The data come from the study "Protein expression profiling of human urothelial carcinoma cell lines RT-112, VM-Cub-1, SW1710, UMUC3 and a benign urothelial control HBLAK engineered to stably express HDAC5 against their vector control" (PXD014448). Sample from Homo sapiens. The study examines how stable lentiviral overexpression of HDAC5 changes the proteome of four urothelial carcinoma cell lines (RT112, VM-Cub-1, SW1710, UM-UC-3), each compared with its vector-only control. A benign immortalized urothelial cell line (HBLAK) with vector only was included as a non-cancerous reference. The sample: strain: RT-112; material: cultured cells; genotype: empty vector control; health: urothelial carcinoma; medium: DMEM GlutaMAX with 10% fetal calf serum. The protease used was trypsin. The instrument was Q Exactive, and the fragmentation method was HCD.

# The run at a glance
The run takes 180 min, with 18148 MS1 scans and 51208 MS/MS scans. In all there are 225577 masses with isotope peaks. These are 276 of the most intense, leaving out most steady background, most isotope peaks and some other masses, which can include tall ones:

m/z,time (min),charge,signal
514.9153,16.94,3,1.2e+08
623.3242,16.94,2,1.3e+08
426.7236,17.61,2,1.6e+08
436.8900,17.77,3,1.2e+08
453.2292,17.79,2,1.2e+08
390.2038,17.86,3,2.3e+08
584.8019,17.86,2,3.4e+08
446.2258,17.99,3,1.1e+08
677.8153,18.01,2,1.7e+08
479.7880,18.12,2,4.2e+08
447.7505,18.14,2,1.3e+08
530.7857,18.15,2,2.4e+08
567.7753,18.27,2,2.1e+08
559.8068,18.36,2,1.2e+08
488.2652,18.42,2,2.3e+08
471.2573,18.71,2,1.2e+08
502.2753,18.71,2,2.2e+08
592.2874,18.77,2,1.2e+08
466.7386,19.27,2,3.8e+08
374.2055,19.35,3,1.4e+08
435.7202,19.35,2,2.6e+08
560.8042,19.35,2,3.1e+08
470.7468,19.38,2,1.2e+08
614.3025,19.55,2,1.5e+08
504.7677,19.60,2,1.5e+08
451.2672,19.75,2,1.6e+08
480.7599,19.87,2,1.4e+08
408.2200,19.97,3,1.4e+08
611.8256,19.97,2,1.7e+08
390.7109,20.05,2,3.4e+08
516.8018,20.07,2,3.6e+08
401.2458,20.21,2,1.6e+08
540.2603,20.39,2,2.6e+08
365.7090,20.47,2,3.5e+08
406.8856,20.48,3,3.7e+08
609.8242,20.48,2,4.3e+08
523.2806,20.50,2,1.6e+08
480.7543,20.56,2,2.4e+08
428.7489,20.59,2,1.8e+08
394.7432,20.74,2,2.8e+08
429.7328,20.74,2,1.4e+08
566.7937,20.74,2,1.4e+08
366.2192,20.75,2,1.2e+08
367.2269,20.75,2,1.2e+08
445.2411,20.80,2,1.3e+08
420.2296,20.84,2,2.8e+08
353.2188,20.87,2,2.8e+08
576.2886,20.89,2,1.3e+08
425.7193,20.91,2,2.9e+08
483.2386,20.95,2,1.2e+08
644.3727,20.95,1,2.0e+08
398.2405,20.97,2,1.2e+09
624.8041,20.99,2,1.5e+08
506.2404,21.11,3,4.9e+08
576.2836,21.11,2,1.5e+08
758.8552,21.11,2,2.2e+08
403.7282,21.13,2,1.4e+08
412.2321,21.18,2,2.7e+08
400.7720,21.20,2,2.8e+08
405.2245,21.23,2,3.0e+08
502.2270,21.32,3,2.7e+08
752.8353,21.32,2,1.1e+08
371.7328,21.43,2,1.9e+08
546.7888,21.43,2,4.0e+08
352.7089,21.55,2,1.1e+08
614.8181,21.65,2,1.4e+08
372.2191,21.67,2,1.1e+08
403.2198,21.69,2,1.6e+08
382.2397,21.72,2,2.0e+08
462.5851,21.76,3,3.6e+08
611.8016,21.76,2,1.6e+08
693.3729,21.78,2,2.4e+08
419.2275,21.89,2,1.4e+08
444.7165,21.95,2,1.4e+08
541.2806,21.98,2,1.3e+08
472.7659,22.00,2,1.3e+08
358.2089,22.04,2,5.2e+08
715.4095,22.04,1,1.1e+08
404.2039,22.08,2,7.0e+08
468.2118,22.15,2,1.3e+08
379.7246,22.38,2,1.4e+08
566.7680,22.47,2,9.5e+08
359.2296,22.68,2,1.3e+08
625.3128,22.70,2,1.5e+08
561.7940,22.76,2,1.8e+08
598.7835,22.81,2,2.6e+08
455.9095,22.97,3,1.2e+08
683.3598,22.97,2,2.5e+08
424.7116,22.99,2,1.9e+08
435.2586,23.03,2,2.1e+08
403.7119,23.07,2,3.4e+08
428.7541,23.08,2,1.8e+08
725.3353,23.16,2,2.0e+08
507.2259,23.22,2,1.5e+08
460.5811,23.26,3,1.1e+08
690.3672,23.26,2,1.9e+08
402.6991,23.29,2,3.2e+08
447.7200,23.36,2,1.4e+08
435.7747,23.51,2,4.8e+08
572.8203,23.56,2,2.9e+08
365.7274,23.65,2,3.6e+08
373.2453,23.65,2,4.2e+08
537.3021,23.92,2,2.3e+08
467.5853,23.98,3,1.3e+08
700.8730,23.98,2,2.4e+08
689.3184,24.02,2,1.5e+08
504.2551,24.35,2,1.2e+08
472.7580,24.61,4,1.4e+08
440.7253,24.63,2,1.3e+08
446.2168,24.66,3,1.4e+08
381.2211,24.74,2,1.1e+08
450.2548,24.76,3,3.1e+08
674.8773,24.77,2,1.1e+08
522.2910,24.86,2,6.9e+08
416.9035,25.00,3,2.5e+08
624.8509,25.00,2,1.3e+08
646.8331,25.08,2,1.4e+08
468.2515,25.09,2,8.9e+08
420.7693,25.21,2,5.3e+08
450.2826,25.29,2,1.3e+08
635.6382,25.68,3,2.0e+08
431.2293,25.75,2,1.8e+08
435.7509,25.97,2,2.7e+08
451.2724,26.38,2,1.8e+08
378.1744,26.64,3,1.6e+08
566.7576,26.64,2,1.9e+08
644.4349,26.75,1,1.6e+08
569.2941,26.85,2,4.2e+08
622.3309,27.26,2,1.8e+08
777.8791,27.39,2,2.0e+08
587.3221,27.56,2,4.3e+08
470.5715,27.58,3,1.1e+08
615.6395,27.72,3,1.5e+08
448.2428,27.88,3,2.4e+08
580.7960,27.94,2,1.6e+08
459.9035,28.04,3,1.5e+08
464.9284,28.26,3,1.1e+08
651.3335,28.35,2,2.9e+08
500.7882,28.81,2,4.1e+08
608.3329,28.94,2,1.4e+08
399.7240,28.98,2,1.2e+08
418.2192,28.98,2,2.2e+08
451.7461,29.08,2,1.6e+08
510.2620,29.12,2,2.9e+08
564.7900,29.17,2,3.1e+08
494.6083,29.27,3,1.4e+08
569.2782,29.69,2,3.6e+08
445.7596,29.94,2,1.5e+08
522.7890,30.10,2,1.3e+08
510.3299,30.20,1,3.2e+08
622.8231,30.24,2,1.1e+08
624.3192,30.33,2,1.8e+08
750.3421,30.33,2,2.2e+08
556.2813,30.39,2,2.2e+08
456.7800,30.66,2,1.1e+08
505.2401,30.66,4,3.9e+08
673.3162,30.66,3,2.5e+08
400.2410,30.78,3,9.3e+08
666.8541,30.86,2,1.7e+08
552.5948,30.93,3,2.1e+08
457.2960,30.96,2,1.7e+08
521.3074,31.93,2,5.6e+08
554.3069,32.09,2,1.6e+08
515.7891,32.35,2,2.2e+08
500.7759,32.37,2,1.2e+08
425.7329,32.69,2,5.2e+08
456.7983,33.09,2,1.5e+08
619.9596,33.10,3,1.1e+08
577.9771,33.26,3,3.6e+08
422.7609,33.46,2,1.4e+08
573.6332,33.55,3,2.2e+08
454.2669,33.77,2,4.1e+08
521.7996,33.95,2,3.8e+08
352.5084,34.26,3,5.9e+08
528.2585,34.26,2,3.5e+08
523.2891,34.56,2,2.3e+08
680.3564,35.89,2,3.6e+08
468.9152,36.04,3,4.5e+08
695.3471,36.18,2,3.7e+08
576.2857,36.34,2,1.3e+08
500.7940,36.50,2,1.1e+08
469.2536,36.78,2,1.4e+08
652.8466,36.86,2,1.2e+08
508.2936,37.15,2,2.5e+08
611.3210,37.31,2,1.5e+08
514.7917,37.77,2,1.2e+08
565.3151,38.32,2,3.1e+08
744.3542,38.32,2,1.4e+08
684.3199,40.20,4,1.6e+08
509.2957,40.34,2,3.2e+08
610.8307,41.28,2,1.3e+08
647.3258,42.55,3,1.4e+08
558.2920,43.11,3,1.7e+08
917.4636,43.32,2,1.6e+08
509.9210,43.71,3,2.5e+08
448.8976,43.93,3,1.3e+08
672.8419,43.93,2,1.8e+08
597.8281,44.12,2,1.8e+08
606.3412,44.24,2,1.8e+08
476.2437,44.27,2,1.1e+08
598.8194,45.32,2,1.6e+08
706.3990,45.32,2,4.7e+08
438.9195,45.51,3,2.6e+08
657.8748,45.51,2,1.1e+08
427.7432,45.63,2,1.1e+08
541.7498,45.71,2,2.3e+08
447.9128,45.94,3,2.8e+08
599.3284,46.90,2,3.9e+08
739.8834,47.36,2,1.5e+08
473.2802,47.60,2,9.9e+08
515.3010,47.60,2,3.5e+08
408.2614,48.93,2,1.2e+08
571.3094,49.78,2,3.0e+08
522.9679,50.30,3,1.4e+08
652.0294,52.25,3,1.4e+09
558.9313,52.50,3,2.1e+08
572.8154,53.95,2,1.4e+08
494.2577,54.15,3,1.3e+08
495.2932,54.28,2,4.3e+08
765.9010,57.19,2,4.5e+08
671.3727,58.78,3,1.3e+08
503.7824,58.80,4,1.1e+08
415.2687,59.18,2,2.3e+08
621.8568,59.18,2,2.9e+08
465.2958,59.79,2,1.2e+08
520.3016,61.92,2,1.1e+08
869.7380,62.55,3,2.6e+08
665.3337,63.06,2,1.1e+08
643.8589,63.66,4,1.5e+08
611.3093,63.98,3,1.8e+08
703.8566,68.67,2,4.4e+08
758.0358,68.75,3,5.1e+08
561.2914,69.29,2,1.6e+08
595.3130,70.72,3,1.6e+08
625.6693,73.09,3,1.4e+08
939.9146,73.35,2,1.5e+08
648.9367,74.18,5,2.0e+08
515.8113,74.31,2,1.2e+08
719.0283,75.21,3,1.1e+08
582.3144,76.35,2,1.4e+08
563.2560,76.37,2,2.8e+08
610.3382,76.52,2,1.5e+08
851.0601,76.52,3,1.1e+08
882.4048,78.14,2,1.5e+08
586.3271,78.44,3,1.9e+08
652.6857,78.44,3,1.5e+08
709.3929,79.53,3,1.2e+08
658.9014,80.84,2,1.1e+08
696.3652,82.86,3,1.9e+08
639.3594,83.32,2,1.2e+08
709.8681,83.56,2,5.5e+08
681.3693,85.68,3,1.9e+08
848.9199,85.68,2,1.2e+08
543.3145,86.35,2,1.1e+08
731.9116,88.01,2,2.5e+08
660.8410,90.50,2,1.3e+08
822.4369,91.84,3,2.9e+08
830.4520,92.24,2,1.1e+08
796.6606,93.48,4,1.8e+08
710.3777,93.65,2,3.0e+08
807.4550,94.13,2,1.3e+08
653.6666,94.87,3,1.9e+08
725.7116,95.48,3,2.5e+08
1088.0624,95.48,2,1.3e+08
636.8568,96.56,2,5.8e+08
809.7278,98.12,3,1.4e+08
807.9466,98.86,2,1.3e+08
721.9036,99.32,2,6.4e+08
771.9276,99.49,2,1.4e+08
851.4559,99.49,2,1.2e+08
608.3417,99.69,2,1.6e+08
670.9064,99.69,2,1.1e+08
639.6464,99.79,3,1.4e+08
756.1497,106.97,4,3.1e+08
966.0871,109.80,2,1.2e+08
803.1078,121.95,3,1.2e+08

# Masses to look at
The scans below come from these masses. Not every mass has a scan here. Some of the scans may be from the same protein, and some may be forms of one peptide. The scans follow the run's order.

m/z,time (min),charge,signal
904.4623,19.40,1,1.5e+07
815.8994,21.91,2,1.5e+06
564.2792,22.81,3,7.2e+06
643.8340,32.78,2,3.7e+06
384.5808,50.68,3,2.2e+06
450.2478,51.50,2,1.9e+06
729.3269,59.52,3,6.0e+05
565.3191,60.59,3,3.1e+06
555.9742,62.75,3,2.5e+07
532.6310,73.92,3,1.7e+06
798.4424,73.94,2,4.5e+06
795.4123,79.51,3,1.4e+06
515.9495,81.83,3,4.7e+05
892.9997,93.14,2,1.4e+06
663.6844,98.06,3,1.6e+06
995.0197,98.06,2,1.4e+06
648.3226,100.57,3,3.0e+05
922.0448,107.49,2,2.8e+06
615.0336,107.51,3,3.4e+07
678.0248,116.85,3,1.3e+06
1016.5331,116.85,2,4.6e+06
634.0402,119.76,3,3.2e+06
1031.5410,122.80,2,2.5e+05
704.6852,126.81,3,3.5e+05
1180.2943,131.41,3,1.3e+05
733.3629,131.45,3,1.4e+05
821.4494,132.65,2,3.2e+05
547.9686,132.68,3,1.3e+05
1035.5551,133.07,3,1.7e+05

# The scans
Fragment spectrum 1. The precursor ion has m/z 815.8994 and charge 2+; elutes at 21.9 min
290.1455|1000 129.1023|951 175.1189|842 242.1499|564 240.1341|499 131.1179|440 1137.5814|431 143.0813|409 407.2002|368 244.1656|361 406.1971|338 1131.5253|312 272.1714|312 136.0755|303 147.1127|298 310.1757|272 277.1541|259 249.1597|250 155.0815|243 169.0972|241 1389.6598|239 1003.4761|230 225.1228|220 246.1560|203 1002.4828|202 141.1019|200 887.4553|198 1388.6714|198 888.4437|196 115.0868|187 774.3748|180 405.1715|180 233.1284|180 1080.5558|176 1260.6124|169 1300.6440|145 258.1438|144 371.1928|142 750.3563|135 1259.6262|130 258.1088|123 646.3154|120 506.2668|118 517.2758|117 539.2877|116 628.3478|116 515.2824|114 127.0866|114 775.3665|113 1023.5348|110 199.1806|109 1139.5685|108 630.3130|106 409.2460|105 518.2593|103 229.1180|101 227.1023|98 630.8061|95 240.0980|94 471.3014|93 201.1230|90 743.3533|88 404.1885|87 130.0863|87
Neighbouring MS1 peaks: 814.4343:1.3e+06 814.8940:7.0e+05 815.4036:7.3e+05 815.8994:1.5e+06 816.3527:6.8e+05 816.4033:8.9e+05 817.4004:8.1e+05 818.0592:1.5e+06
Sequences that fit: {"QELM[Oxidation]KEMPLQDPR": "55%", "QEM[Oxidation]LKEMPLQDPR": "5%", "LQEEGWLEGELNGR isolated at M+1": "5%", "something else": "35%"}
Matched peaks under the best match:
* 175.12 = y1
* 272.17 = y2
* 628.35 = y5
* 1260.61 = y10
* 630.81 = y10(2+)
* 258.11 = b2
* 371.19 = b3
* 646.32 = b5
* 775.37 = b6
* 743.35 = y12-NH3(2+)
* 240.10 = b2-H2O

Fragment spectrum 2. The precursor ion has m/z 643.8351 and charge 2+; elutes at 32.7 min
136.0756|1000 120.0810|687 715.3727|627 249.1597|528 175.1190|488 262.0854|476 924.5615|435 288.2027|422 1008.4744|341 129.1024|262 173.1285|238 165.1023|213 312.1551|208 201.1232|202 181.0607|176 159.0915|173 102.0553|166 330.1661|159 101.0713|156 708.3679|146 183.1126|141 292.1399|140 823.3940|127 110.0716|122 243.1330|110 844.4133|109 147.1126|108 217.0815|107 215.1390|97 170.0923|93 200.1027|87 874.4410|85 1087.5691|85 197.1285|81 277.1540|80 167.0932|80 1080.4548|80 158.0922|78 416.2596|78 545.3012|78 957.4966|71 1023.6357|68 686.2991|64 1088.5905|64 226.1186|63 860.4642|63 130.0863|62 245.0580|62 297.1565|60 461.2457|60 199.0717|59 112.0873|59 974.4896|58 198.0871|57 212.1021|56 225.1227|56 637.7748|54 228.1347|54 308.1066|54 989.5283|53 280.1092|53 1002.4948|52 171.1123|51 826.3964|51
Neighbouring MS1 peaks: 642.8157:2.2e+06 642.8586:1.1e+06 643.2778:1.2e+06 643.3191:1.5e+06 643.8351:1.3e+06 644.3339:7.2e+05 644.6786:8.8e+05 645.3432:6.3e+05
Sequences that fit: {"LSELEPGTGDLR": "99%"}
Matched peaks:
* 175.12 = y1
* 288.20 = y2
* 715.37 = y7
* 844.41 = y8
* 957.50 = y9
* 201.12 = b2
* 330.17 = b3
* 158.09 = y1-NH3
* 183.11 = b2-H2O
* 312.16 = b3-H2O
* 173.13 = a2
* 102.06 = E immonium
* 112.09 = R-NH3 immonium
Probable second peptide in the scan: YLGQDYEQLR (2+), giving b2 277.15, y3 416.26, y4 545.30, y5 708.37, y6 823.39, y8 1008.47

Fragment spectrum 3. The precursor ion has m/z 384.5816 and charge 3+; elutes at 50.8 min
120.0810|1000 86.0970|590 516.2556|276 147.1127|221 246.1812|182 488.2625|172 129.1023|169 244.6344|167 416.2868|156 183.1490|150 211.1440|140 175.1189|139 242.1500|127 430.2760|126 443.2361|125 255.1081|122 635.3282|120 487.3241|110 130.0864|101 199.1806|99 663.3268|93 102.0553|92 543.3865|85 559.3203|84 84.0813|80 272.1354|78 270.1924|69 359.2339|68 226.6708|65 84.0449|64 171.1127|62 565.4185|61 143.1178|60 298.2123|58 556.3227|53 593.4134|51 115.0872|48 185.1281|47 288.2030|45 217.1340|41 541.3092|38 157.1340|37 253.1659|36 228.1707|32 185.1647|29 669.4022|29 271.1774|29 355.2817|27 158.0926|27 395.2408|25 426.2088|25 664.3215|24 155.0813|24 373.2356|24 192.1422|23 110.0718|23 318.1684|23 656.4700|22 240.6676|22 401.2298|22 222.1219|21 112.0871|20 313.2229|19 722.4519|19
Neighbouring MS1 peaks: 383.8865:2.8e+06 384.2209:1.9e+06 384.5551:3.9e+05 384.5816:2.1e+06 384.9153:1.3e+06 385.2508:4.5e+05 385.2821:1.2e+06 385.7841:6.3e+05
Sequences that fit: {"LRLPLEAALR": "99%"}
Matched peaks:
* 175.12 = y1
* 288.20 = y2
* 430.28 = y4
* 559.32 = y5
* 270.19 = b2
* 192.14 = b3(2+)
* 240.67 = b4(2+)
* 593.41 = b5
* 722.45 = b6
* 158.09 = y1-NH3
* 271.18 = y2-NH3
* 541.31 = y5-H2O
* 253.17 = b2-NH3
* 355.28 = a3
* 565.42 = a5
* 84.04 = E-H2O immonium
* 86.10 = L/I immonium
* 102.06 = E immonium
* 112.09 = R-NH3 immonium

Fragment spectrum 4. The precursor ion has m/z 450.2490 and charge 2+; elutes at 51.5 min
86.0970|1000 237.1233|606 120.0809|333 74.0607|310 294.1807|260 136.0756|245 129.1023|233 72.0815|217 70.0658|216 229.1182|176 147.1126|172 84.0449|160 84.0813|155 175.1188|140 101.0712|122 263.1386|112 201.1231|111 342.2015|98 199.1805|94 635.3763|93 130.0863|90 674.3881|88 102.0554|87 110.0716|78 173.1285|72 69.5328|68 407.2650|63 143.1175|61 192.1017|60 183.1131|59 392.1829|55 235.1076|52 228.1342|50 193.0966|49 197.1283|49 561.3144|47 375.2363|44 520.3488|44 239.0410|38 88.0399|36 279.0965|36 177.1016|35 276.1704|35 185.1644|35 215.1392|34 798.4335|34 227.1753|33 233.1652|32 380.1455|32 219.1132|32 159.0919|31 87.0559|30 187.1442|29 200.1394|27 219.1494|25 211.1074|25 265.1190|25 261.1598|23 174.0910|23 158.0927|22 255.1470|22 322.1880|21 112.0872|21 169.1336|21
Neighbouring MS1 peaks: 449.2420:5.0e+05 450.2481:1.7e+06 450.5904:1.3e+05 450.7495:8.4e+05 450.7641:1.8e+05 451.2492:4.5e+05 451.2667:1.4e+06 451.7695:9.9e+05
Sequences that fit: {"TYDLLFK": "99%"}
Matched peaks:
* 147.11 = y1
* 294.18 = y2
* 407.27 = y3
* 520.35 = y4
* 635.38 = y5
* 798.43 = y6
* 265.12 = b2
* 380.15 = b3
* 129.10 = y1-H2O
* 130.09 = y1-NH3
* 276.17 = y2-H2O
* 74.06 = a1
* 237.12 = a2
* 199.18 = internal LL-CO
* 201.12 = internal DL-CO
* 227.18 = internal LL
* 229.12 = internal DL
* 233.17 = internal LF-CO
* 261.16 = internal LF
* 279.10 = internal YD
* 342.20 = internal DLL
* 392.18 = internal YDL
* 84.08 = K-NH3 immonium
* 86.10 = L/I immonium
* 88.04 = D immonium
* 120.08 = F immonium
* 136.08 = Y immonium

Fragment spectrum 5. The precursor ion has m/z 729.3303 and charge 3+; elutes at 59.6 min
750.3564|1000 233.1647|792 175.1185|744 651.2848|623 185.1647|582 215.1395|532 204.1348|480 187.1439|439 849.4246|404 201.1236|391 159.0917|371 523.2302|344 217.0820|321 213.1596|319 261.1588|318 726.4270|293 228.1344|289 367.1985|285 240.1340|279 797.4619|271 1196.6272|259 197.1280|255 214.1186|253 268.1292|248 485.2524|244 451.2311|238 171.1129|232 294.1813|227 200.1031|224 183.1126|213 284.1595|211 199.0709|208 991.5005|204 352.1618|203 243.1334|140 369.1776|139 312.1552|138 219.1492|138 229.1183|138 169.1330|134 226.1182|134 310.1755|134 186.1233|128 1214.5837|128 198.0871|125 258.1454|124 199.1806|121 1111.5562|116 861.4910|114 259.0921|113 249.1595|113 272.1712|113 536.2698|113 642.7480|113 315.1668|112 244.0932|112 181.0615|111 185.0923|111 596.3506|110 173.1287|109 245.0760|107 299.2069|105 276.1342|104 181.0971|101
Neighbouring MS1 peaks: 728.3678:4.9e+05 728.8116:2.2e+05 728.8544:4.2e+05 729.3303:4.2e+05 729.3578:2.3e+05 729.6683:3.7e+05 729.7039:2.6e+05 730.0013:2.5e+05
Sequences that fit: {"TLFQAC[Carbamidomethyl]TDEEAAVVQSC[Carbamidomethyl]TR": "90%"}
Matched peaks:
* 175.12 = y1
* 523.23 = y4
* 651.28 = y5
* 750.36 = y6
* 849.42 = y7
* 991.50 = y9
* 215.14 = b2
* 197.13 = b2-H2O
* 187.14 = a2
* 315.17 = internal VQS

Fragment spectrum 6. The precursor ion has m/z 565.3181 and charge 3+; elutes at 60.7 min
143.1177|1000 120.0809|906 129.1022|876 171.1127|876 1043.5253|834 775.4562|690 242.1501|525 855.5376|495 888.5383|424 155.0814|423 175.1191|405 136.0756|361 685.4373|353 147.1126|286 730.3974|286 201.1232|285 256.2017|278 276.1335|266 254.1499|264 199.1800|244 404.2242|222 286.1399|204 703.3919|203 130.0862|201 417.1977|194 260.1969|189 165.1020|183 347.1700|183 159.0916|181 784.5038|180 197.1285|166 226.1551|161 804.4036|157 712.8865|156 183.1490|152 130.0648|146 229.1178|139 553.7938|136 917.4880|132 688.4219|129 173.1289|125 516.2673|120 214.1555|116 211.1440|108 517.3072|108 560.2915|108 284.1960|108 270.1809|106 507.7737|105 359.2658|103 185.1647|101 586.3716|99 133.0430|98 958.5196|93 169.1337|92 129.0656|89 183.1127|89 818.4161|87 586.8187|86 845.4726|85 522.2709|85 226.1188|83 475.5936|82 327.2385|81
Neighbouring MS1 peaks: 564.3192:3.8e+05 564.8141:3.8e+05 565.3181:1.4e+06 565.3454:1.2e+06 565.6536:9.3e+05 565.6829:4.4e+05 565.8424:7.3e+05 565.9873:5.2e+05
Sequences that fit: {"AVVPGVKPQDWISAAR": "99%"}
Matched peaks:
* 175.12 = y1
* 404.22 = y4
* 517.31 = y5
* 703.39 = y6
* 818.42 = y7
* 1043.53 = y9
* 522.27 = y9(2+)
* 712.89 = y13(2+)
* 475.59 = y13(3+)
* 171.11 = b2
* 270.18 = b3
* 143.12 = a2
* 254.15 = internal VPG
* 159.09 = W immonium
Probable second peptide in the scan: AGIISTVEVLK (2+), giving b2 129.07, y1 147.11, b3 242.15, y2 260.20, y3 359.27, y6 688.42, y7 775.46, y8 888.54

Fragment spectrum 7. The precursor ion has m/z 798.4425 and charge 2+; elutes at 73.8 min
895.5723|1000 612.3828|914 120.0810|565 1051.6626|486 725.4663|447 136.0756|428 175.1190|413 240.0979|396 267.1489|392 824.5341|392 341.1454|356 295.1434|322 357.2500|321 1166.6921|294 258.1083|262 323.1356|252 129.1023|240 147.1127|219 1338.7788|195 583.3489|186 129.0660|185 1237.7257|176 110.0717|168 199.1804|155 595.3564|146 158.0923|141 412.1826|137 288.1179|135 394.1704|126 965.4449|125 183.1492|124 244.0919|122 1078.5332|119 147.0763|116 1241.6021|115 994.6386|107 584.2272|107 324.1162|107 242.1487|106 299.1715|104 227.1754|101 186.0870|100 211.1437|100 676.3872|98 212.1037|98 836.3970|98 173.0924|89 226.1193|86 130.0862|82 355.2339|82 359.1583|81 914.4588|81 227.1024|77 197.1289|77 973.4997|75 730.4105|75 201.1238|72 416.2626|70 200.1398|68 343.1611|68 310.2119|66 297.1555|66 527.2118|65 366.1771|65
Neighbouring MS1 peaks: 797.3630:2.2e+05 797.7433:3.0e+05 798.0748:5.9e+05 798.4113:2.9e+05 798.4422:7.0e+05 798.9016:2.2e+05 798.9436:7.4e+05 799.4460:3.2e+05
Sequences that fit: {"EQTADGVAVIPVLQR": "99%"}
Matched peaks:
* 175.12 = y1
* 416.26 = y3
* 612.38 = y5
* 725.47 = y6
* 824.53 = y7
* 895.57 = y8
* 994.64 = y9
* 1051.66 = y10
* 1166.69 = y11
* 1237.73 = y12
* 1338.78 = y13
* 258.11 = b2
* 359.16 = b3
* 158.09 = y1-NH3
* 595.36 = y5-NH3
* 240.10 = b2-H2O
* 341.15 = b3-H2O
* 412.18 = b4-H2O
* 527.21 = b5-H2O
* 584.23 = b6-H2O
* 173.09 = internal TA
* 183.15 = internal IP-CO
* 197.13 = internal PV
* 211.14 = internal IP
* 242.15 = internal LQ
* 244.09 = internal ADG
* 288.12 = internal TAD
* 310.21 = internal VIP
* 343.16 = internal ADGV

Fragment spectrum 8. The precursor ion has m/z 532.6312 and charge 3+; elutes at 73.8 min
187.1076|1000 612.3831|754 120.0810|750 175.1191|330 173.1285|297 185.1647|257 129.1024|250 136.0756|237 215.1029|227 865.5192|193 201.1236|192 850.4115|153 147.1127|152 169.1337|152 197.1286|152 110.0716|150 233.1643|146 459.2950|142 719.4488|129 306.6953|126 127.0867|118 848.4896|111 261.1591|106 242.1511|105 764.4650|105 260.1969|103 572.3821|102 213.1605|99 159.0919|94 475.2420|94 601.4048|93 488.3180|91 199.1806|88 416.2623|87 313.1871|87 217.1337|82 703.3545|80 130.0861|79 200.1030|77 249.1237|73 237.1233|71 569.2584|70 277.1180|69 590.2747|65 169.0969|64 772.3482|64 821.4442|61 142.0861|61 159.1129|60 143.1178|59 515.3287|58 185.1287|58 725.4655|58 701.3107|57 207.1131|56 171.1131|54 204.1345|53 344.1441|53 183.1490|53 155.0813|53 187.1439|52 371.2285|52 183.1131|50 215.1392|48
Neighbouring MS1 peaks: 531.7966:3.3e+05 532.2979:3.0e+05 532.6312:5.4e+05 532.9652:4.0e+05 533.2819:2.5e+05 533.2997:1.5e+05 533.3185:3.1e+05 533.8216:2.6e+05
The same neutral mass as scan 7, in a different charge state and at about the same time. The peaks in common include that scan's y1, y3, y5 and y6.
Sequences that fit: {"EQTADGVAVIPVLQR": "99%"}
Matched peaks:
* 175.12 = y1
* 416.26 = y3
* 515.33 = y4
* 612.38 = y5
* 306.70 = y5(2+)
* 725.47 = y6
* 701.31 = b7
* 772.35 = b8

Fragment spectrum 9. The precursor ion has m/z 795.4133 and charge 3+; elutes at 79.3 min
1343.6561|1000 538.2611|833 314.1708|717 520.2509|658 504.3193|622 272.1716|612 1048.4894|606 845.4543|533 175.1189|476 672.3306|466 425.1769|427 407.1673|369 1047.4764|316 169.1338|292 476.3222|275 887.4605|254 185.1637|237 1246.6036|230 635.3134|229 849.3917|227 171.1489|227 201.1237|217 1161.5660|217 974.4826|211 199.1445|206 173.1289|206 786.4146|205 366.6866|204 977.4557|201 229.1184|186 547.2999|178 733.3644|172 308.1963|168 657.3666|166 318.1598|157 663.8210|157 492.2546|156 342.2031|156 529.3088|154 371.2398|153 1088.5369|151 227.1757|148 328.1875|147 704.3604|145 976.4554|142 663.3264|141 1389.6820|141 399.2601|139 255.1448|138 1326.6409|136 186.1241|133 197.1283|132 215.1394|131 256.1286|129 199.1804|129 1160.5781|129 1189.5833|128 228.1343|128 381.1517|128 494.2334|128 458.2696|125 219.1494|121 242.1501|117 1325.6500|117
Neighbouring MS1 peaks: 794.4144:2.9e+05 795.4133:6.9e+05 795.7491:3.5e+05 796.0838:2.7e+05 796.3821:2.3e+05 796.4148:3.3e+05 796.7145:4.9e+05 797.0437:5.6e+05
Sequences that fit: {"[Acetyl]-SGHTLPPLPVPGTNSTEQASVPR": "99%"}
Matched peaks:
* 175.12 = y1
* 272.17 = y2
* 371.24 = y3
* 186.12 = y3(2+)
* 458.27 = y4
* 529.31 = y5
* 657.37 = y6
* 786.41 = y7
* 887.46 = y8
* 974.48 = y9
* 1088.54 = y10
* 1189.58 = y11
* 1246.60 = y12
* 1343.66 = y13
* 672.33 = y13(2+)
* 425.18 = b4
* 538.26 = b5
* 635.31 = b6
* 318.16 = b6(2+)
* 366.69 = b7(2+)
* 845.45 = b8
* 255.14 = y2-NH3
* 1325.65 = y13-H2O
* 1326.64 = y13-NH3
* 663.33 = y13-H2O(2+)
* 663.82 = y13-NH3(2+)
* 407.17 = b4-H2O
* 520.25 = b5-H2O
* 169.13 = internal PV-CO
* 197.13 = internal PV
* 215.14 = internal TL
* 256.13 = internal PGT
* 308.20 = internal LPP
* 504.32 = internal PPLPV

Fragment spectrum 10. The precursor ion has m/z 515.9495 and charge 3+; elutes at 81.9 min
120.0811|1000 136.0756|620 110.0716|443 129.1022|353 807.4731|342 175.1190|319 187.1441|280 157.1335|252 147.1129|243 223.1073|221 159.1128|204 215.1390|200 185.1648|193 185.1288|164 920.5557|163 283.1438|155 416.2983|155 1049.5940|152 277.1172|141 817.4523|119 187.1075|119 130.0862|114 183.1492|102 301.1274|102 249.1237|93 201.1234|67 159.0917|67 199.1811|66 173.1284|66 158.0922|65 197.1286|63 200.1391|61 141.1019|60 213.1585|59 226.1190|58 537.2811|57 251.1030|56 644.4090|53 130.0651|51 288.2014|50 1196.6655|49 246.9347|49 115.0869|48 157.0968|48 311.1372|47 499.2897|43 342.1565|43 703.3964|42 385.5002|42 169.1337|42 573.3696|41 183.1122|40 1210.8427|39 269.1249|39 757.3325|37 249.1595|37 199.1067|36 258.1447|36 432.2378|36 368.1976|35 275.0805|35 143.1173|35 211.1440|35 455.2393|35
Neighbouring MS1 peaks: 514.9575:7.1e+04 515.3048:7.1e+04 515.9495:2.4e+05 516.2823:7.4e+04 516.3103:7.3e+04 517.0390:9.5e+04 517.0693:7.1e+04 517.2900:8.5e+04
Sequences that fit: {"VSYFEIYLDKIR": "99%"}
Matched peaks:
* 175.12 = y1
* 288.20 = y2
* 416.30 = y3
* 644.41 = y5
* 807.47 = y6
* 920.56 = y7
* 1049.59 = y8
* 1196.67 = y9
* 187.11 = b2
* 158.09 = y1-NH3
* 200.14 = y3-NH3(2+)
* 159.11 = a2
* 223.11 = internal SY-CO
* 249.12 = internal FE-CO
* 251.10 = internal SY
* 277.12 = internal FE
* 283.14 = internal YF-CO
* 311.14 = internal YF
* 120.08 = F immonium
* 136.08 = Y immonium

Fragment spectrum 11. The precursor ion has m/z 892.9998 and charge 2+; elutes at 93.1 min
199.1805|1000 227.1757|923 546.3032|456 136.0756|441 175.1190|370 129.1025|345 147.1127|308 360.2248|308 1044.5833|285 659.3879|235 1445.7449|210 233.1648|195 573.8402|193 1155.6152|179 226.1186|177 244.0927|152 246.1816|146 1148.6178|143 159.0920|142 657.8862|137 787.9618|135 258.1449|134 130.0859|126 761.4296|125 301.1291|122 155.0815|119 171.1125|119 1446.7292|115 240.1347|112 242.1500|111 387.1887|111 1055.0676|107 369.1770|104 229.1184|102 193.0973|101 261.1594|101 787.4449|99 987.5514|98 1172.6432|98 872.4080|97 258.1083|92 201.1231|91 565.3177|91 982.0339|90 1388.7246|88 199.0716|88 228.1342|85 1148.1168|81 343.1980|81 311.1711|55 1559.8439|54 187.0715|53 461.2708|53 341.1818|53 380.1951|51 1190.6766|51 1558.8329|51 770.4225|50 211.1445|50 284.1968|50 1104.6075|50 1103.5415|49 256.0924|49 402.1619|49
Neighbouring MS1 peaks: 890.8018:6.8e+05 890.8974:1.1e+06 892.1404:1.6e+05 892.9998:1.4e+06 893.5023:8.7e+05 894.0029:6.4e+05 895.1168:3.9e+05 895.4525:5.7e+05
Sequences that fit: {"ILLGSEQGSLQLWNVK": "99%"}
Matched peaks:
* 147.11 = y1
* 246.18 = y2
* 360.22 = y3
* 546.30 = y4
* 659.39 = y5
* 787.44 = y6
* 1044.58 = y9
* 1172.64 = y10
* 1388.72 = y12
* 1445.74 = y13
* 1558.83 = y14
* 227.18 = b2
* 129.10 = y1-H2O
* 130.09 = y1-NH3
* 343.20 = y3-NH3
* 770.42 = y6-NH3
* 1155.62 = y10-NH3
* 199.18 = a2
* 171.11 = internal LG
* 201.12 = internal SL
* 240.13 = internal LGS-H2O
* 242.15 = internal LQ
* 258.11 = internal EQ
* 258.14 = internal LGS
* 284.20 = internal LLG
* 301.13 = internal WN
* 387.19 = internal LGSE
* 402.16 = internal GSEQ
* 159.09 = W immonium
* 1559.84 = y14+i

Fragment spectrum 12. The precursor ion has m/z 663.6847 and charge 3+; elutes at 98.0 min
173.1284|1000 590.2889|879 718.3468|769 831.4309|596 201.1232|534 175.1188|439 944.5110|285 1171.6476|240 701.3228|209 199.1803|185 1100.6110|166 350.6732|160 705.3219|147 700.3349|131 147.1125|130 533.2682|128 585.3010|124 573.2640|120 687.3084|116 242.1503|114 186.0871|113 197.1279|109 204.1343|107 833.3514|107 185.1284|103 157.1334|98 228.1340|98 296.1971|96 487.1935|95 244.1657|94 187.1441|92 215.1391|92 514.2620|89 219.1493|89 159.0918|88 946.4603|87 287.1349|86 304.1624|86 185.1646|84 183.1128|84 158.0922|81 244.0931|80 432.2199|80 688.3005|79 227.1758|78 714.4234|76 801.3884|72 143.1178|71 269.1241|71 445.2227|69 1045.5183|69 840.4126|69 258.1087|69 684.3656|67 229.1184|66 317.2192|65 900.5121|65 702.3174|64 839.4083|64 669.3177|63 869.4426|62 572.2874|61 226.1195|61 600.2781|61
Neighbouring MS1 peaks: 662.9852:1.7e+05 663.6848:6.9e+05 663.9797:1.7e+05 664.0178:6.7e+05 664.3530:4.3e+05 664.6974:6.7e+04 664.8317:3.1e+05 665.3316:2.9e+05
Sequences that fit: {"SLEGGNFIAGVLIQGTQER": "99%"}
Matched peaks:
* 175.12 = y1
* 304.16 = y2
* 432.22 = y3
* 533.27 = y4
* 590.29 = y5
* 718.35 = y6
* 831.43 = y7
* 944.51 = y8
* 1100.61 = y10
* 1171.65 = y11
* 201.12 = b2
* 705.32 = b7
* 946.46 = b10
* 1045.52 = b11
* 158.09 = y1-NH3
* 287.13 = y2-NH3
* 573.26 = y5-NH3
* 700.33 = y6-H2O
* 701.32 = y6-NH3
* 350.67 = y6-H2O(2+)
* 183.11 = b2-H2O
* 687.31 = b7-H2O
* 688.30 = b7-NH3
* 173.13 = a2
* 157.13 = internal IA-CO
* 185.13 = internal IA
* 186.09 = internal QG
* 199.18 = internal LI-CO
* 227.18 = internal LI
* 228.13 = internal AGV
* 242.15 = internal IQ
* 244.09 = internal EGG
* 258.11 = internal QE

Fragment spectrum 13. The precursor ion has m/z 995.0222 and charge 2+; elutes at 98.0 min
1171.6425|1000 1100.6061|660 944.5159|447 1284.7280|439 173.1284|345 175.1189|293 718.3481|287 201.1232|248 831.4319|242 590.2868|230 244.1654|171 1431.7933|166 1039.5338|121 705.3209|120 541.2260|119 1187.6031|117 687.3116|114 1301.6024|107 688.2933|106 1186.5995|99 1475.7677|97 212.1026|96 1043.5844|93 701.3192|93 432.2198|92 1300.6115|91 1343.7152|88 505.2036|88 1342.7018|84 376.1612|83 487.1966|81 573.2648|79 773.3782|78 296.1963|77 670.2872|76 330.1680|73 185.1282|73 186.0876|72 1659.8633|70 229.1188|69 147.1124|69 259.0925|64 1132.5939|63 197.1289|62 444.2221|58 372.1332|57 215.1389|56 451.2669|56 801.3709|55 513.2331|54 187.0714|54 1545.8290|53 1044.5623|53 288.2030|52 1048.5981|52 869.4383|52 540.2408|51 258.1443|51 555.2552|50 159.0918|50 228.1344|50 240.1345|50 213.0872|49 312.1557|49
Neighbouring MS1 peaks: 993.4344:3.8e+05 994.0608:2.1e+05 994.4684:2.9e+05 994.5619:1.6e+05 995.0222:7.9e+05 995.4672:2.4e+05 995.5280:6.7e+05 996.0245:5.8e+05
Same neutral mass as scan 12, at another charge and at about the same time. Shared peaks include that scan's y1, y3, y5, y6, y7, y8, y10 and y11.
Sequences that fit: {"SLEGGNFIAGVLIQGTQER": "99%"}
Matched peaks:
* 175.12 = y1
* 432.22 = y3
* 590.29 = y5
* 718.35 = y6
* 831.43 = y7
* 944.52 = y8
* 1043.58 = y9
* 1100.61 = y10
* 1171.64 = y11
* 1284.73 = y12
* 1431.79 = y13
* 1545.83 = y14
* 201.12 = b2
* 330.17 = b3
* 705.32 = b7
* 573.26 = y5-NH3
* 701.32 = y6-NH3
* 312.16 = b3-H2O
* 540.24 = b6-H2O
* 541.23 = b6-NH3
* 687.31 = b7-H2O
* 688.29 = b7-NH3
* 801.37 = b8-NH3
* 173.13 = a2
* 185.13 = internal IA
* 186.09 = internal QG
* 187.07 = internal EG
* 228.13 = internal AGV
* 376.16 = internal GGNF

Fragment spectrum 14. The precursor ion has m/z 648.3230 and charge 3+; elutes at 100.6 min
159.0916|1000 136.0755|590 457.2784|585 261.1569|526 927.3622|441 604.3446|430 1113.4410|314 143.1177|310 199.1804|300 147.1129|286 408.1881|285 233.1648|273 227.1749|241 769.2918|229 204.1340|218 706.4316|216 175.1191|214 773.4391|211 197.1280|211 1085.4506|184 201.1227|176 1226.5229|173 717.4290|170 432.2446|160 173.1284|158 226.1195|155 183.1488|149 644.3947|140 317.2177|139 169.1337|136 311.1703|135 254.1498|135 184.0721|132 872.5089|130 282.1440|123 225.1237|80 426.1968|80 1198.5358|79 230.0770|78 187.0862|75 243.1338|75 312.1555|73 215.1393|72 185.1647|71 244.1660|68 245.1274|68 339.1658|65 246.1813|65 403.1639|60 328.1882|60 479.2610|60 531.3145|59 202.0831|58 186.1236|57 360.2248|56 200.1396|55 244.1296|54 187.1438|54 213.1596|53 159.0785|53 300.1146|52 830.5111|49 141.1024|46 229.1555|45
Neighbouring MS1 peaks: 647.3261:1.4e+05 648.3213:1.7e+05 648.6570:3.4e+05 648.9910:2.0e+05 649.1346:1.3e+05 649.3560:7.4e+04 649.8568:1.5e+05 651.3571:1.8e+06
Sequences that fit: {"C[Pyro-carbamidomethyl]RPQEDTGWLLFPVNK": "70%", "something else": "30%"}
Matched peaks:
* 147.11 = y1
* 261.16 = y2
* 360.22 = y3
* 457.28 = y4
* 604.34 = y5
* 717.43 = y6
* 830.51 = y7
* 300.11 = b2
* 769.29 = b6
* 927.36 = b8
* 1113.44 = b9
* 1226.52 = b10
* 244.13 = y2-NH3
* 1085.45 = a9
* 1198.54 = a10
* 311.17 = internal PVN
* 159.09 = W immonium

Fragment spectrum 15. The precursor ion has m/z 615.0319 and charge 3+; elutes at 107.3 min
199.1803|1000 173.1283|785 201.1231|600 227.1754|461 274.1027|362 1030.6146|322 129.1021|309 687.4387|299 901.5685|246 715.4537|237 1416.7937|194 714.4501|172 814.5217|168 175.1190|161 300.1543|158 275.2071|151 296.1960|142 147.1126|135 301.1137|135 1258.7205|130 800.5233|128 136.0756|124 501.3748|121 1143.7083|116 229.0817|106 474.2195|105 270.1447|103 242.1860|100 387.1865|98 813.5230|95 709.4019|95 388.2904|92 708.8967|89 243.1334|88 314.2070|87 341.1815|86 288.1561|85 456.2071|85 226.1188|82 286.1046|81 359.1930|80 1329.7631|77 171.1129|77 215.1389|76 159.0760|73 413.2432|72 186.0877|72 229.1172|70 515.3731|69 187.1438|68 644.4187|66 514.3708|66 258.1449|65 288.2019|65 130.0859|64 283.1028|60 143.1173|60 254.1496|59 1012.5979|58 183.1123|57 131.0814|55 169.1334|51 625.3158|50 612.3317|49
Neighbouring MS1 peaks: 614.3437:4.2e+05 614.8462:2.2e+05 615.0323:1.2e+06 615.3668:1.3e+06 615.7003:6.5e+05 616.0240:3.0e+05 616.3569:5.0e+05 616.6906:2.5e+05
Sequences that fit: {"ILSISADIETIGEILKK": "99%"}
Matched peaks:
* 147.11 = y1
* 275.21 = y2
* 388.29 = y3
* 501.37 = y4
* 687.44 = y6
* 800.52 = y7
* 901.57 = y8
* 1030.61 = y9
* 1258.72 = y11
* 1329.76 = y12
* 1416.79 = y13
* 708.90 = y13(2+)
* 227.18 = b2
* 314.21 = b3
* 129.10 = y1-H2O
* 130.09 = y1-NH3
* 1012.60 = y9-H2O
* 296.20 = b3-H2O
* 199.18 = a2
* 131.08 = internal SA-CO
* 143.12 = internal IG-CO
* 159.08 = internal SA
* 171.11 = internal IG
* 173.13 = internal LS-CO
* 183.11 = internal LS-H2O
* 187.14 = internal TI-CO
* 201.12 = internal LS
* 215.14 = internal TI
* 229.12 = internal DI
* 242.19 = internal LK
* 243.13 = internal IE
* 270.14 = internal SIS-H2O
* 274.10 = internal SAD
* 288.16 = internal SIS
* 300.15 = internal ADI
* 359.19 = internal SISA
* 387.19 = internal ISAD
* 709.40 = y13(2+)+i

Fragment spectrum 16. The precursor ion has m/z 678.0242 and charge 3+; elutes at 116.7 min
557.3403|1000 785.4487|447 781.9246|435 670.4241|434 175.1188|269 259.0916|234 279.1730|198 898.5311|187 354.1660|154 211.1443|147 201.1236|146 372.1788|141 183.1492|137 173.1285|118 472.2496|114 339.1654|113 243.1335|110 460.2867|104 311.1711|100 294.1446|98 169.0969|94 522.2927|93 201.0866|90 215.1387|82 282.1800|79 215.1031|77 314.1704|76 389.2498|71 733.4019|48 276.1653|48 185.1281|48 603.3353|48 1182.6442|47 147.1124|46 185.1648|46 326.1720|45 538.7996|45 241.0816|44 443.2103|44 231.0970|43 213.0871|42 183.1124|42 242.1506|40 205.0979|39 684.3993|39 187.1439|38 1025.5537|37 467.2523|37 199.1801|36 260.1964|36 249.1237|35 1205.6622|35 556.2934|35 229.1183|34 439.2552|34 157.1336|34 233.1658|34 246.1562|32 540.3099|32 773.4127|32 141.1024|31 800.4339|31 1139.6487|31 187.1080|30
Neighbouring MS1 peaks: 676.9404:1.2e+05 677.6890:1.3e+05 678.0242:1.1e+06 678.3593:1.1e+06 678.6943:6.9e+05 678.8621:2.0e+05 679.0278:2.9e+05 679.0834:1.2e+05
Sequences that fit: {"EELLAEFGSGTLDLPALTR": "99%"}
Matched peaks:
* 175.12 = y1
* 276.17 = y2
* 389.25 = y3
* 460.29 = y4
* 557.34 = y5
* 279.17 = y5(2+)
* 670.42 = y6
* 785.45 = y7
* 898.53 = y8
* 259.09 = b2
* 372.18 = b3
* 556.29 = b5
* 540.31 = y5-NH3
* 1182.64 = y12-H2O
* 241.08 = b2-H2O
* 354.17 = b3-H2O
* 467.25 = b4-H2O
* 231.10 = a2
* 141.10 = internal PA-CO
* 157.13 = internal LA-CO
* 169.10 = internal PA
* 183.15 = internal LP-CO
* 185.13 = internal LA
* 187.14 = internal TL-CO
* 201.09 = internal AE
* 201.12 = internal LD-CO
* 205.10 = internal FG
* 211.14 = internal LP
* 215.14 = internal TL
* 229.12 = internal LD
* 243.13 = internal EL
* 282.18 = internal LPA
* 314.17 = internal LAE
* 326.17 = internal DLP
* 439.26 = internal LDLP

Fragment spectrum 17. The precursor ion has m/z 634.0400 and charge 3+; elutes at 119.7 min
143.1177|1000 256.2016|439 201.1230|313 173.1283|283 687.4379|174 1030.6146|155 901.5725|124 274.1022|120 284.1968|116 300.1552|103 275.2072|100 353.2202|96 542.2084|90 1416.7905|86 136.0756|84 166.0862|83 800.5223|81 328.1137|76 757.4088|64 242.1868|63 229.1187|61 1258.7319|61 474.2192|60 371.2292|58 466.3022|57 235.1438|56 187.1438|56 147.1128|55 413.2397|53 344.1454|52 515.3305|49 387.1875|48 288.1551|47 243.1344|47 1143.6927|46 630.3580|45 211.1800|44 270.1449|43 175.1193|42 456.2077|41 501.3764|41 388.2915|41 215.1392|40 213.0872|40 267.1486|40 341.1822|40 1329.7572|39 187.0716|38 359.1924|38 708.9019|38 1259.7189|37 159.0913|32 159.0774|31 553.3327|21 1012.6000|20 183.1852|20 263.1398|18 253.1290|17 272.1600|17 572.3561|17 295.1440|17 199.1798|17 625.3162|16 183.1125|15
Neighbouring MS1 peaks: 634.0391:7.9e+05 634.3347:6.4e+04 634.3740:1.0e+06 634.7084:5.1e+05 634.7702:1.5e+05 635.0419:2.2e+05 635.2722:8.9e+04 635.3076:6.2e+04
Compared with scan 15, this peptide measures about 57.02 Da heavier. The peaks in common include that scan's y6, y7, y8, y9, y11, y12, y13 and y13(2+). Moved by the same mass: that scan's b2 to 284.20, b3 to 371.23.
Sequences that fit: {"[Carbamidomethyl]-ILSISADIETIGEILKK": "70%", "something else": "30%"}
Matched peaks:
* 147.11 = y1
* 275.21 = y2
* 388.29 = y3
* 501.38 = y4
* 687.44 = y6
* 800.52 = y7
* 901.57 = y8
* 1030.61 = y9
* 1143.69 = y10
* 572.36 = y10(2+)
* 1258.73 = y11
* 1329.76 = y12
* 1416.79 = y13
* 708.90 = y13(2+)
* 284.20 = b2
* 371.23 = b3
* 757.41 = b7
* 1012.60 = y9-H2O
* 353.22 = b3-H2O
* 466.30 = b4-H2O
* 553.33 = b5-H2O
* 143.12 = a1
* 256.20 = a2
* 159.08 = internal SA
* 173.13 = internal LS-CO
* 183.11 = internal LS-H2O
* 187.07 = internal AD
* 187.14 = internal TI-CO
* 201.12 = internal LS
* 215.14 = internal TI
* 229.12 = internal DI
* 242.19 = internal LK
* 243.13 = internal IE
* 270.14 = internal SIS-H2O
* 272.16 = internal ISA
* 274.10 = internal SAD
* 288.16 = internal SIS
* 300.16 = internal ADI
* 359.19 = internal SISA
* 387.19 = internal ISAD
* 413.24 = internal IGEI

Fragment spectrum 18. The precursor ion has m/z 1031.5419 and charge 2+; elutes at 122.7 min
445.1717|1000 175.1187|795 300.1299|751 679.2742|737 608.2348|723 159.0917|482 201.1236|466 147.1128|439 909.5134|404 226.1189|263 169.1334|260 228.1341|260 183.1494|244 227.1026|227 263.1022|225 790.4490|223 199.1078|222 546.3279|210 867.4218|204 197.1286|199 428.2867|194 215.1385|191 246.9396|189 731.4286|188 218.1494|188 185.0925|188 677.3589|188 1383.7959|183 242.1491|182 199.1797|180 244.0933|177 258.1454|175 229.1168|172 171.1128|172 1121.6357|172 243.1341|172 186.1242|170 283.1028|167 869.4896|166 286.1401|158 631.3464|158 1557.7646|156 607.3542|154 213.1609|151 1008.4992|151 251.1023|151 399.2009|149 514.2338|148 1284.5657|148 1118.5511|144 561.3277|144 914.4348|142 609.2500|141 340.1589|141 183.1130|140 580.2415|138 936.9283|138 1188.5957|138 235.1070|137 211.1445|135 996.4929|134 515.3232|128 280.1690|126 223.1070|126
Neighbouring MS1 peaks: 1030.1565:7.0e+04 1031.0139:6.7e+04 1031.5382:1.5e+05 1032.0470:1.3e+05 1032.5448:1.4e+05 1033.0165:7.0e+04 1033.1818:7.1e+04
Sequences that fit: {"Q[Ammonia-loss]AFDYAYVVLSHAVSPIAK": "40%", "NGQVELNEFLQLMSAIQK": "25%", "something else": "35%"}
Matched peaks under the best match:
* 147.11 = y1
* 218.15 = y2
* 428.29 = y4
* 515.32 = y5
* 909.51 = y9
* 1383.80 = y13
* 445.17 = b4
* 608.23 = b5
* 679.27 = b6
* 201.12 = y2-NH3
* 580.24 = a5
* 258.15 = internal AVS

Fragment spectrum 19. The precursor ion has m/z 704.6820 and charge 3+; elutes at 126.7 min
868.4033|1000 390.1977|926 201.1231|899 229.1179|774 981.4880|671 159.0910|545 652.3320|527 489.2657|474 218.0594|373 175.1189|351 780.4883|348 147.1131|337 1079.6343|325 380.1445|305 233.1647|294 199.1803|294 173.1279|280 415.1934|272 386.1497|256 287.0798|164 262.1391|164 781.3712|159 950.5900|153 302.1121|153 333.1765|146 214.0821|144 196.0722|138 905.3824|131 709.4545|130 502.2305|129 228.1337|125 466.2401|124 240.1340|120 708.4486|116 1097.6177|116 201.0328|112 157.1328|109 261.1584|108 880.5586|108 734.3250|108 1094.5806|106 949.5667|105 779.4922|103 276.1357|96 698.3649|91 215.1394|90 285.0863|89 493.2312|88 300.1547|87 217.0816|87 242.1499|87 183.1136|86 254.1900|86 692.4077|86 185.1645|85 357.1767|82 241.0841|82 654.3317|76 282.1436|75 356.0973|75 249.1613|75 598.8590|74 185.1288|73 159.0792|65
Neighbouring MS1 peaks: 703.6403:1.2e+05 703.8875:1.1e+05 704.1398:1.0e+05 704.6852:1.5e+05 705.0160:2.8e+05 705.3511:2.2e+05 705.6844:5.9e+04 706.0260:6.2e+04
Sequences that fit: {"GC[Carbamidomethyl]SVSLWDLLLSEYVGADK": "99%"}
Matched peaks:
* 147.11 = y1
* 262.14 = y2
* 333.18 = y3
* 390.20 = y4
* 489.27 = y5
* 652.33 = y6
* 781.37 = y7
* 868.40 = y8
* 981.49 = y9
* 1094.58 = y10
* 218.06 = b2
* 905.38 = b8
* 287.08 = b3-H2O
* 386.15 = b4-H2O
* 173.13 = internal SL-CO
* 183.11 = internal SL-H2O
* 201.12 = internal SL
* 217.08 = internal SE
* 228.13 = internal VGA
* 229.12 = internal DL
* 302.11 = internal WD
* 380.14 = internal SEY
* 493.23 = internal LSEY
* 502.23 = internal SLWD
* 159.09 = W immonium

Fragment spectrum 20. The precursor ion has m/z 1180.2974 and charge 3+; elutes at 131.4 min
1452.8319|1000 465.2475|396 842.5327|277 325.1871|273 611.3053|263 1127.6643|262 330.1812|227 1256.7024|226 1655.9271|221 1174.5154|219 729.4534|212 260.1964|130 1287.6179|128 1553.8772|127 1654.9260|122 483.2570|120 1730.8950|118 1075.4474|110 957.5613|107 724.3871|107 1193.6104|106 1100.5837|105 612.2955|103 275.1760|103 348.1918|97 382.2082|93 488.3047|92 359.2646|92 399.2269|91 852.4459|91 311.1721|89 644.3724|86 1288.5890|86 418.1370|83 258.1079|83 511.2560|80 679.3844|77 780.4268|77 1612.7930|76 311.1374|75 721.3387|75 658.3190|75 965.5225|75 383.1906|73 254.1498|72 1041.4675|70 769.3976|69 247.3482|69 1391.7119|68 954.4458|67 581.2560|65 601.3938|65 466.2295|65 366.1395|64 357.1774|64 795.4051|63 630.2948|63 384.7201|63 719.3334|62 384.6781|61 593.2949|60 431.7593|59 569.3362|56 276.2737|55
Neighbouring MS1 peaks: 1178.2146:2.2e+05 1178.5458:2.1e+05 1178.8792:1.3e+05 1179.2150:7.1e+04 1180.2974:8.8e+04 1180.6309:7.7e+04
Sequences that fit: {"FVTYFC[Carbamidomethyl]EQVLPNLGTLTTPVEGLDIQLEVLK isolated at M+2": "95%"}
Matched peaks:
* 260.20 = y2
* 359.26 = y3
* 488.30 = y4
* 601.39 = y5
* 729.45 = y6
* 842.53 = y7
* 957.56 = y8
* 1127.66 = y10
* 1256.70 = y11
* 1452.83 = y13
* 1553.88 = y14
* 1654.93 = y15
* 348.19 = b3
* 511.26 = b4
* 658.32 = b5
* 1075.45 = b8
* 1174.52 = b9
* 1287.62 = b10
* 330.18 = b3-H2O
* 483.26 = a4
* 258.11 = internal EQ
* 311.14 = internal YF
* 325.19 = internal LPN
* 357.18 = internal EQV
* 382.21 = internal PNLG
* 383.19 = internal PVEG
* 418.14 = internal C[Carbamidomethyl]EQ
* 611.31 = internal PVEGLD
* 1655.93 = y15+i

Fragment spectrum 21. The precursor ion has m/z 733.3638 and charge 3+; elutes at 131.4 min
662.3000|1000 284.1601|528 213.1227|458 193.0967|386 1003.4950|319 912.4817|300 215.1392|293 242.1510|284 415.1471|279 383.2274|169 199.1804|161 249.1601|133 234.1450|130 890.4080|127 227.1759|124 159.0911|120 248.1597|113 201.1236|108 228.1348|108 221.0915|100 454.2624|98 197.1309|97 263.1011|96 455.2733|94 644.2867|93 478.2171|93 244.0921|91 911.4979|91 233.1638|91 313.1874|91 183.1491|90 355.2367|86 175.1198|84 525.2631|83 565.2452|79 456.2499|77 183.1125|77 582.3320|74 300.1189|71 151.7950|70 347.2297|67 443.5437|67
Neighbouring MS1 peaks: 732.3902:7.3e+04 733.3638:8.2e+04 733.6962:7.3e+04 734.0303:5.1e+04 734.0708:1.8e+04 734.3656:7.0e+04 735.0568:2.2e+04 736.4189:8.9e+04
Sequences that fit: {"GYFDQMLNLILLDPSDDTK": "90%"}
Matched peaks:
* 248.16 = y2
* 478.22 = y4
* 565.25 = y5
* 662.30 = y6
* 890.41 = y8
* 1003.50 = y9
* 221.09 = b2
* 644.29 = y6-H2O
* 193.10 = a2
* 300.12 = internal DPS
* 415.15 = internal DPSD

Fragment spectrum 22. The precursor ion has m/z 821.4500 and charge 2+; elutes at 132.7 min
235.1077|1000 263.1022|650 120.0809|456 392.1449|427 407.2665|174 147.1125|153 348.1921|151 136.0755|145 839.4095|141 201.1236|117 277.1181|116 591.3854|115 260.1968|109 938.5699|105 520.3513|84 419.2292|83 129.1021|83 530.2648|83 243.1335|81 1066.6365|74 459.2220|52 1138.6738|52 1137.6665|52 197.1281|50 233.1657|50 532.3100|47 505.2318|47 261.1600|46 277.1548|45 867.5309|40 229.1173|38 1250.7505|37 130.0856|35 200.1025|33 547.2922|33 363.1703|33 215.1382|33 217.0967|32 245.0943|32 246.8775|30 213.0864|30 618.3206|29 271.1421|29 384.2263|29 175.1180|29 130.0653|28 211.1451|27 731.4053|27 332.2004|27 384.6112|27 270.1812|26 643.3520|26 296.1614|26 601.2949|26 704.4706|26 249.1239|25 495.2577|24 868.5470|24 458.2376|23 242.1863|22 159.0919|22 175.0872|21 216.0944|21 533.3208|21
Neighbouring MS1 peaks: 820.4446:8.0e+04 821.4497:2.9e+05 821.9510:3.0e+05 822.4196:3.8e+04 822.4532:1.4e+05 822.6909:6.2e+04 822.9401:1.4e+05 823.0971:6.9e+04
Sequences that fit: {"DFELAQAYLALFLK": "99%"}
Matched peaks:
* 147.11 = y1
* 260.20 = y2
* 407.27 = y3
* 520.35 = y4
* 591.39 = y5
* 704.47 = y6
* 867.53 = y7
* 938.57 = y8
* 1066.64 = y9
* 1137.67 = y10
* 1250.75 = y11
* 263.10 = b2
* 392.14 = b3
* 505.23 = b4
* 129.10 = y1-H2O
* 130.09 = y1-NH3
* 242.19 = y2-H2O
* 245.09 = b2-H2O
* 235.11 = a2
* 200.10 = internal AQ
* 215.14 = internal EL-CO
* 233.17 = internal LF-CO
* 243.13 = internal EL
* 249.12 = internal FE-CO
* 261.16 = internal LF
* 271.14 = internal AQA
* 277.12 = internal FE
* 277.15 = internal YL
* 348.19 = internal AYL
* 384.23 = internal LAQA
* 419.23 = internal AYLA
* 120.08 = F immonium
* 136.08 = Y immonium
* 1138.67 = y10+i

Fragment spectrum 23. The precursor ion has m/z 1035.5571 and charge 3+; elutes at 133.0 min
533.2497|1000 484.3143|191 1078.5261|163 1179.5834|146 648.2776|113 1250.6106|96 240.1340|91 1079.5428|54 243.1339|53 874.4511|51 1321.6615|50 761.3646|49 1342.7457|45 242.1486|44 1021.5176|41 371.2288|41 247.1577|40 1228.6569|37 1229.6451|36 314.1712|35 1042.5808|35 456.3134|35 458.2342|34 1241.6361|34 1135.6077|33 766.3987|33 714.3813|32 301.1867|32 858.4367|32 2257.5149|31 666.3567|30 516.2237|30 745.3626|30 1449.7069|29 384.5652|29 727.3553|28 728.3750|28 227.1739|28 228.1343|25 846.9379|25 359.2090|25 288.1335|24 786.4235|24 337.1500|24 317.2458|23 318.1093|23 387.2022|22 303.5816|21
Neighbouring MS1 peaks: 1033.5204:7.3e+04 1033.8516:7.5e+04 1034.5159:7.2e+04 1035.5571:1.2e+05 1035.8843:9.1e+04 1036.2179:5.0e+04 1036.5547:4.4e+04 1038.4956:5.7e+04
Sequences that fit: {"KELIPAAFATWLLEAQAATGFLLDPC[Carbamidomethyl]TR isolated at M+1": "99%"}
Matched peaks:
* 533.25 = y4
* 648.28 = y5
* 761.36 = y6
* 874.45 = y7
* 1021.52 = y8
* 1078.53 = y9
* 1179.58 = y10
* 1250.61 = y11
* 1321.66 = y12
* 1449.71 = y13
* 371.23 = b3
* 484.31 = b4
* 1042.58 = b10
* 1228.66 = b11
* 516.22 = y4-NH3
* 240.13 = b2-H2O
* 227.17 = internal LI
* 243.13 = internal EL
* 288.13 = internal TW
* 314.17 = internal LEA
* 387.20 = internal PAAF

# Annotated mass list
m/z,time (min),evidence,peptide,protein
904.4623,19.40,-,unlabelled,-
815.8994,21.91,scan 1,QELM[Oxidation]KEMPLQDPR (uncertain),-
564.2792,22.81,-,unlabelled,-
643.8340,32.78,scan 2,LSELEPGTGDLR,EPPK1
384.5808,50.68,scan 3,LRLPLEAALR,EPPK1
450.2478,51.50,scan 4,TYDLLFK,RAB10
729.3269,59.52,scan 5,TLFQAC[Carbamidomethyl]TDEEAAVVQSC[Carbamidomethyl]TR,DNAAF5
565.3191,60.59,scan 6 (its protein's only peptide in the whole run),AVVPGVKPQDWISAAR,EMC7 (rests on one peptide)
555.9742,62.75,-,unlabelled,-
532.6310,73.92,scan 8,EQTADGVAVIPVLQR,NUDT5
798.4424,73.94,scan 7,EQTADGVAVIPVLQR,NUDT5
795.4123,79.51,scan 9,[Acetyl]-SGHTLPPLPVPGTNSTEQASVPR,EPPK1
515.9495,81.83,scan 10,VSYFEIYLDKIR,KIF5B (or a close relative)
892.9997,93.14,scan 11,ILLGSEQGSLQLWNVK,WDR36
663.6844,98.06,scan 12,SLEGGNFIAGVLIQGTQER,EPPK1
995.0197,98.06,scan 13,SLEGGNFIAGVLIQGTQER,EPPK1
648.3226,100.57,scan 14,C[Pyro-carbamidomethyl]RPQEDTGWLLFPVNK (uncertain),"EPPK1, if the peptide is right"
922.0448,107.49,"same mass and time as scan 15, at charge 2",ILSISADIETIGEILKK,HNRNPK
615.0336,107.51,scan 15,ILSISADIETIGEILKK,HNRNPK
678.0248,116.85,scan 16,EELLAEFGSGTLDLPALTR,EPPK1
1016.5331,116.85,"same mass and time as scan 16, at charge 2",EELLAEFGSGTLDLPALTR,EPPK1
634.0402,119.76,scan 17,[Carbamidomethyl]-ILSISADIETIGEILKK (uncertain),"HNRNPK, if the peptide is right"
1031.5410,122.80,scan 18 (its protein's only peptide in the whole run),Q[Ammonia-loss]AFDYAYVVLSHAVSPIAK (only a guess),"TENT4B, if the peptide is right (rests on one peptide)"
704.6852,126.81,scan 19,GC[Carbamidomethyl]SVSLWDLLLSEYVGADK,EPPK1
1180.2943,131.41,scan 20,FVTYFC[Carbamidomethyl]EQVLPNLGTLTTPVEGLDIQLEVLK isolated at M+2,API5
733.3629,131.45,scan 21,GYFDQMLNLILLDPSDDTK,EPPK1
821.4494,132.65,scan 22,DFELAQAYLALFLK,WDR36
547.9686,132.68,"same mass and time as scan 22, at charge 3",DFELAQAYLALFLK,WDR36
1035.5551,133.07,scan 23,KELIPAAFATWLLEAQAATGFLLDPC[Carbamidomethyl]TR isolated at M+1,EPPK1

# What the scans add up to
- Scans 2, 3, 9, 12, 13, 16, 19, 21 and 23: 8 peptides of Epiplakin (EPPK1, P58107). These scans cover residues 2-24, 188-199, 411-420, 747-765, 1464-1482, 1566-1584, 1919-1946 and 2551-2569 of its 5088 residues. Scan 14 may belong here too.
- Scans 11 and 22: 2 peptides of WD repeat-containing protein 36 (WDR36, Q8NI36). These scans cover residues 164-179 and 833-846 of its 895 residues.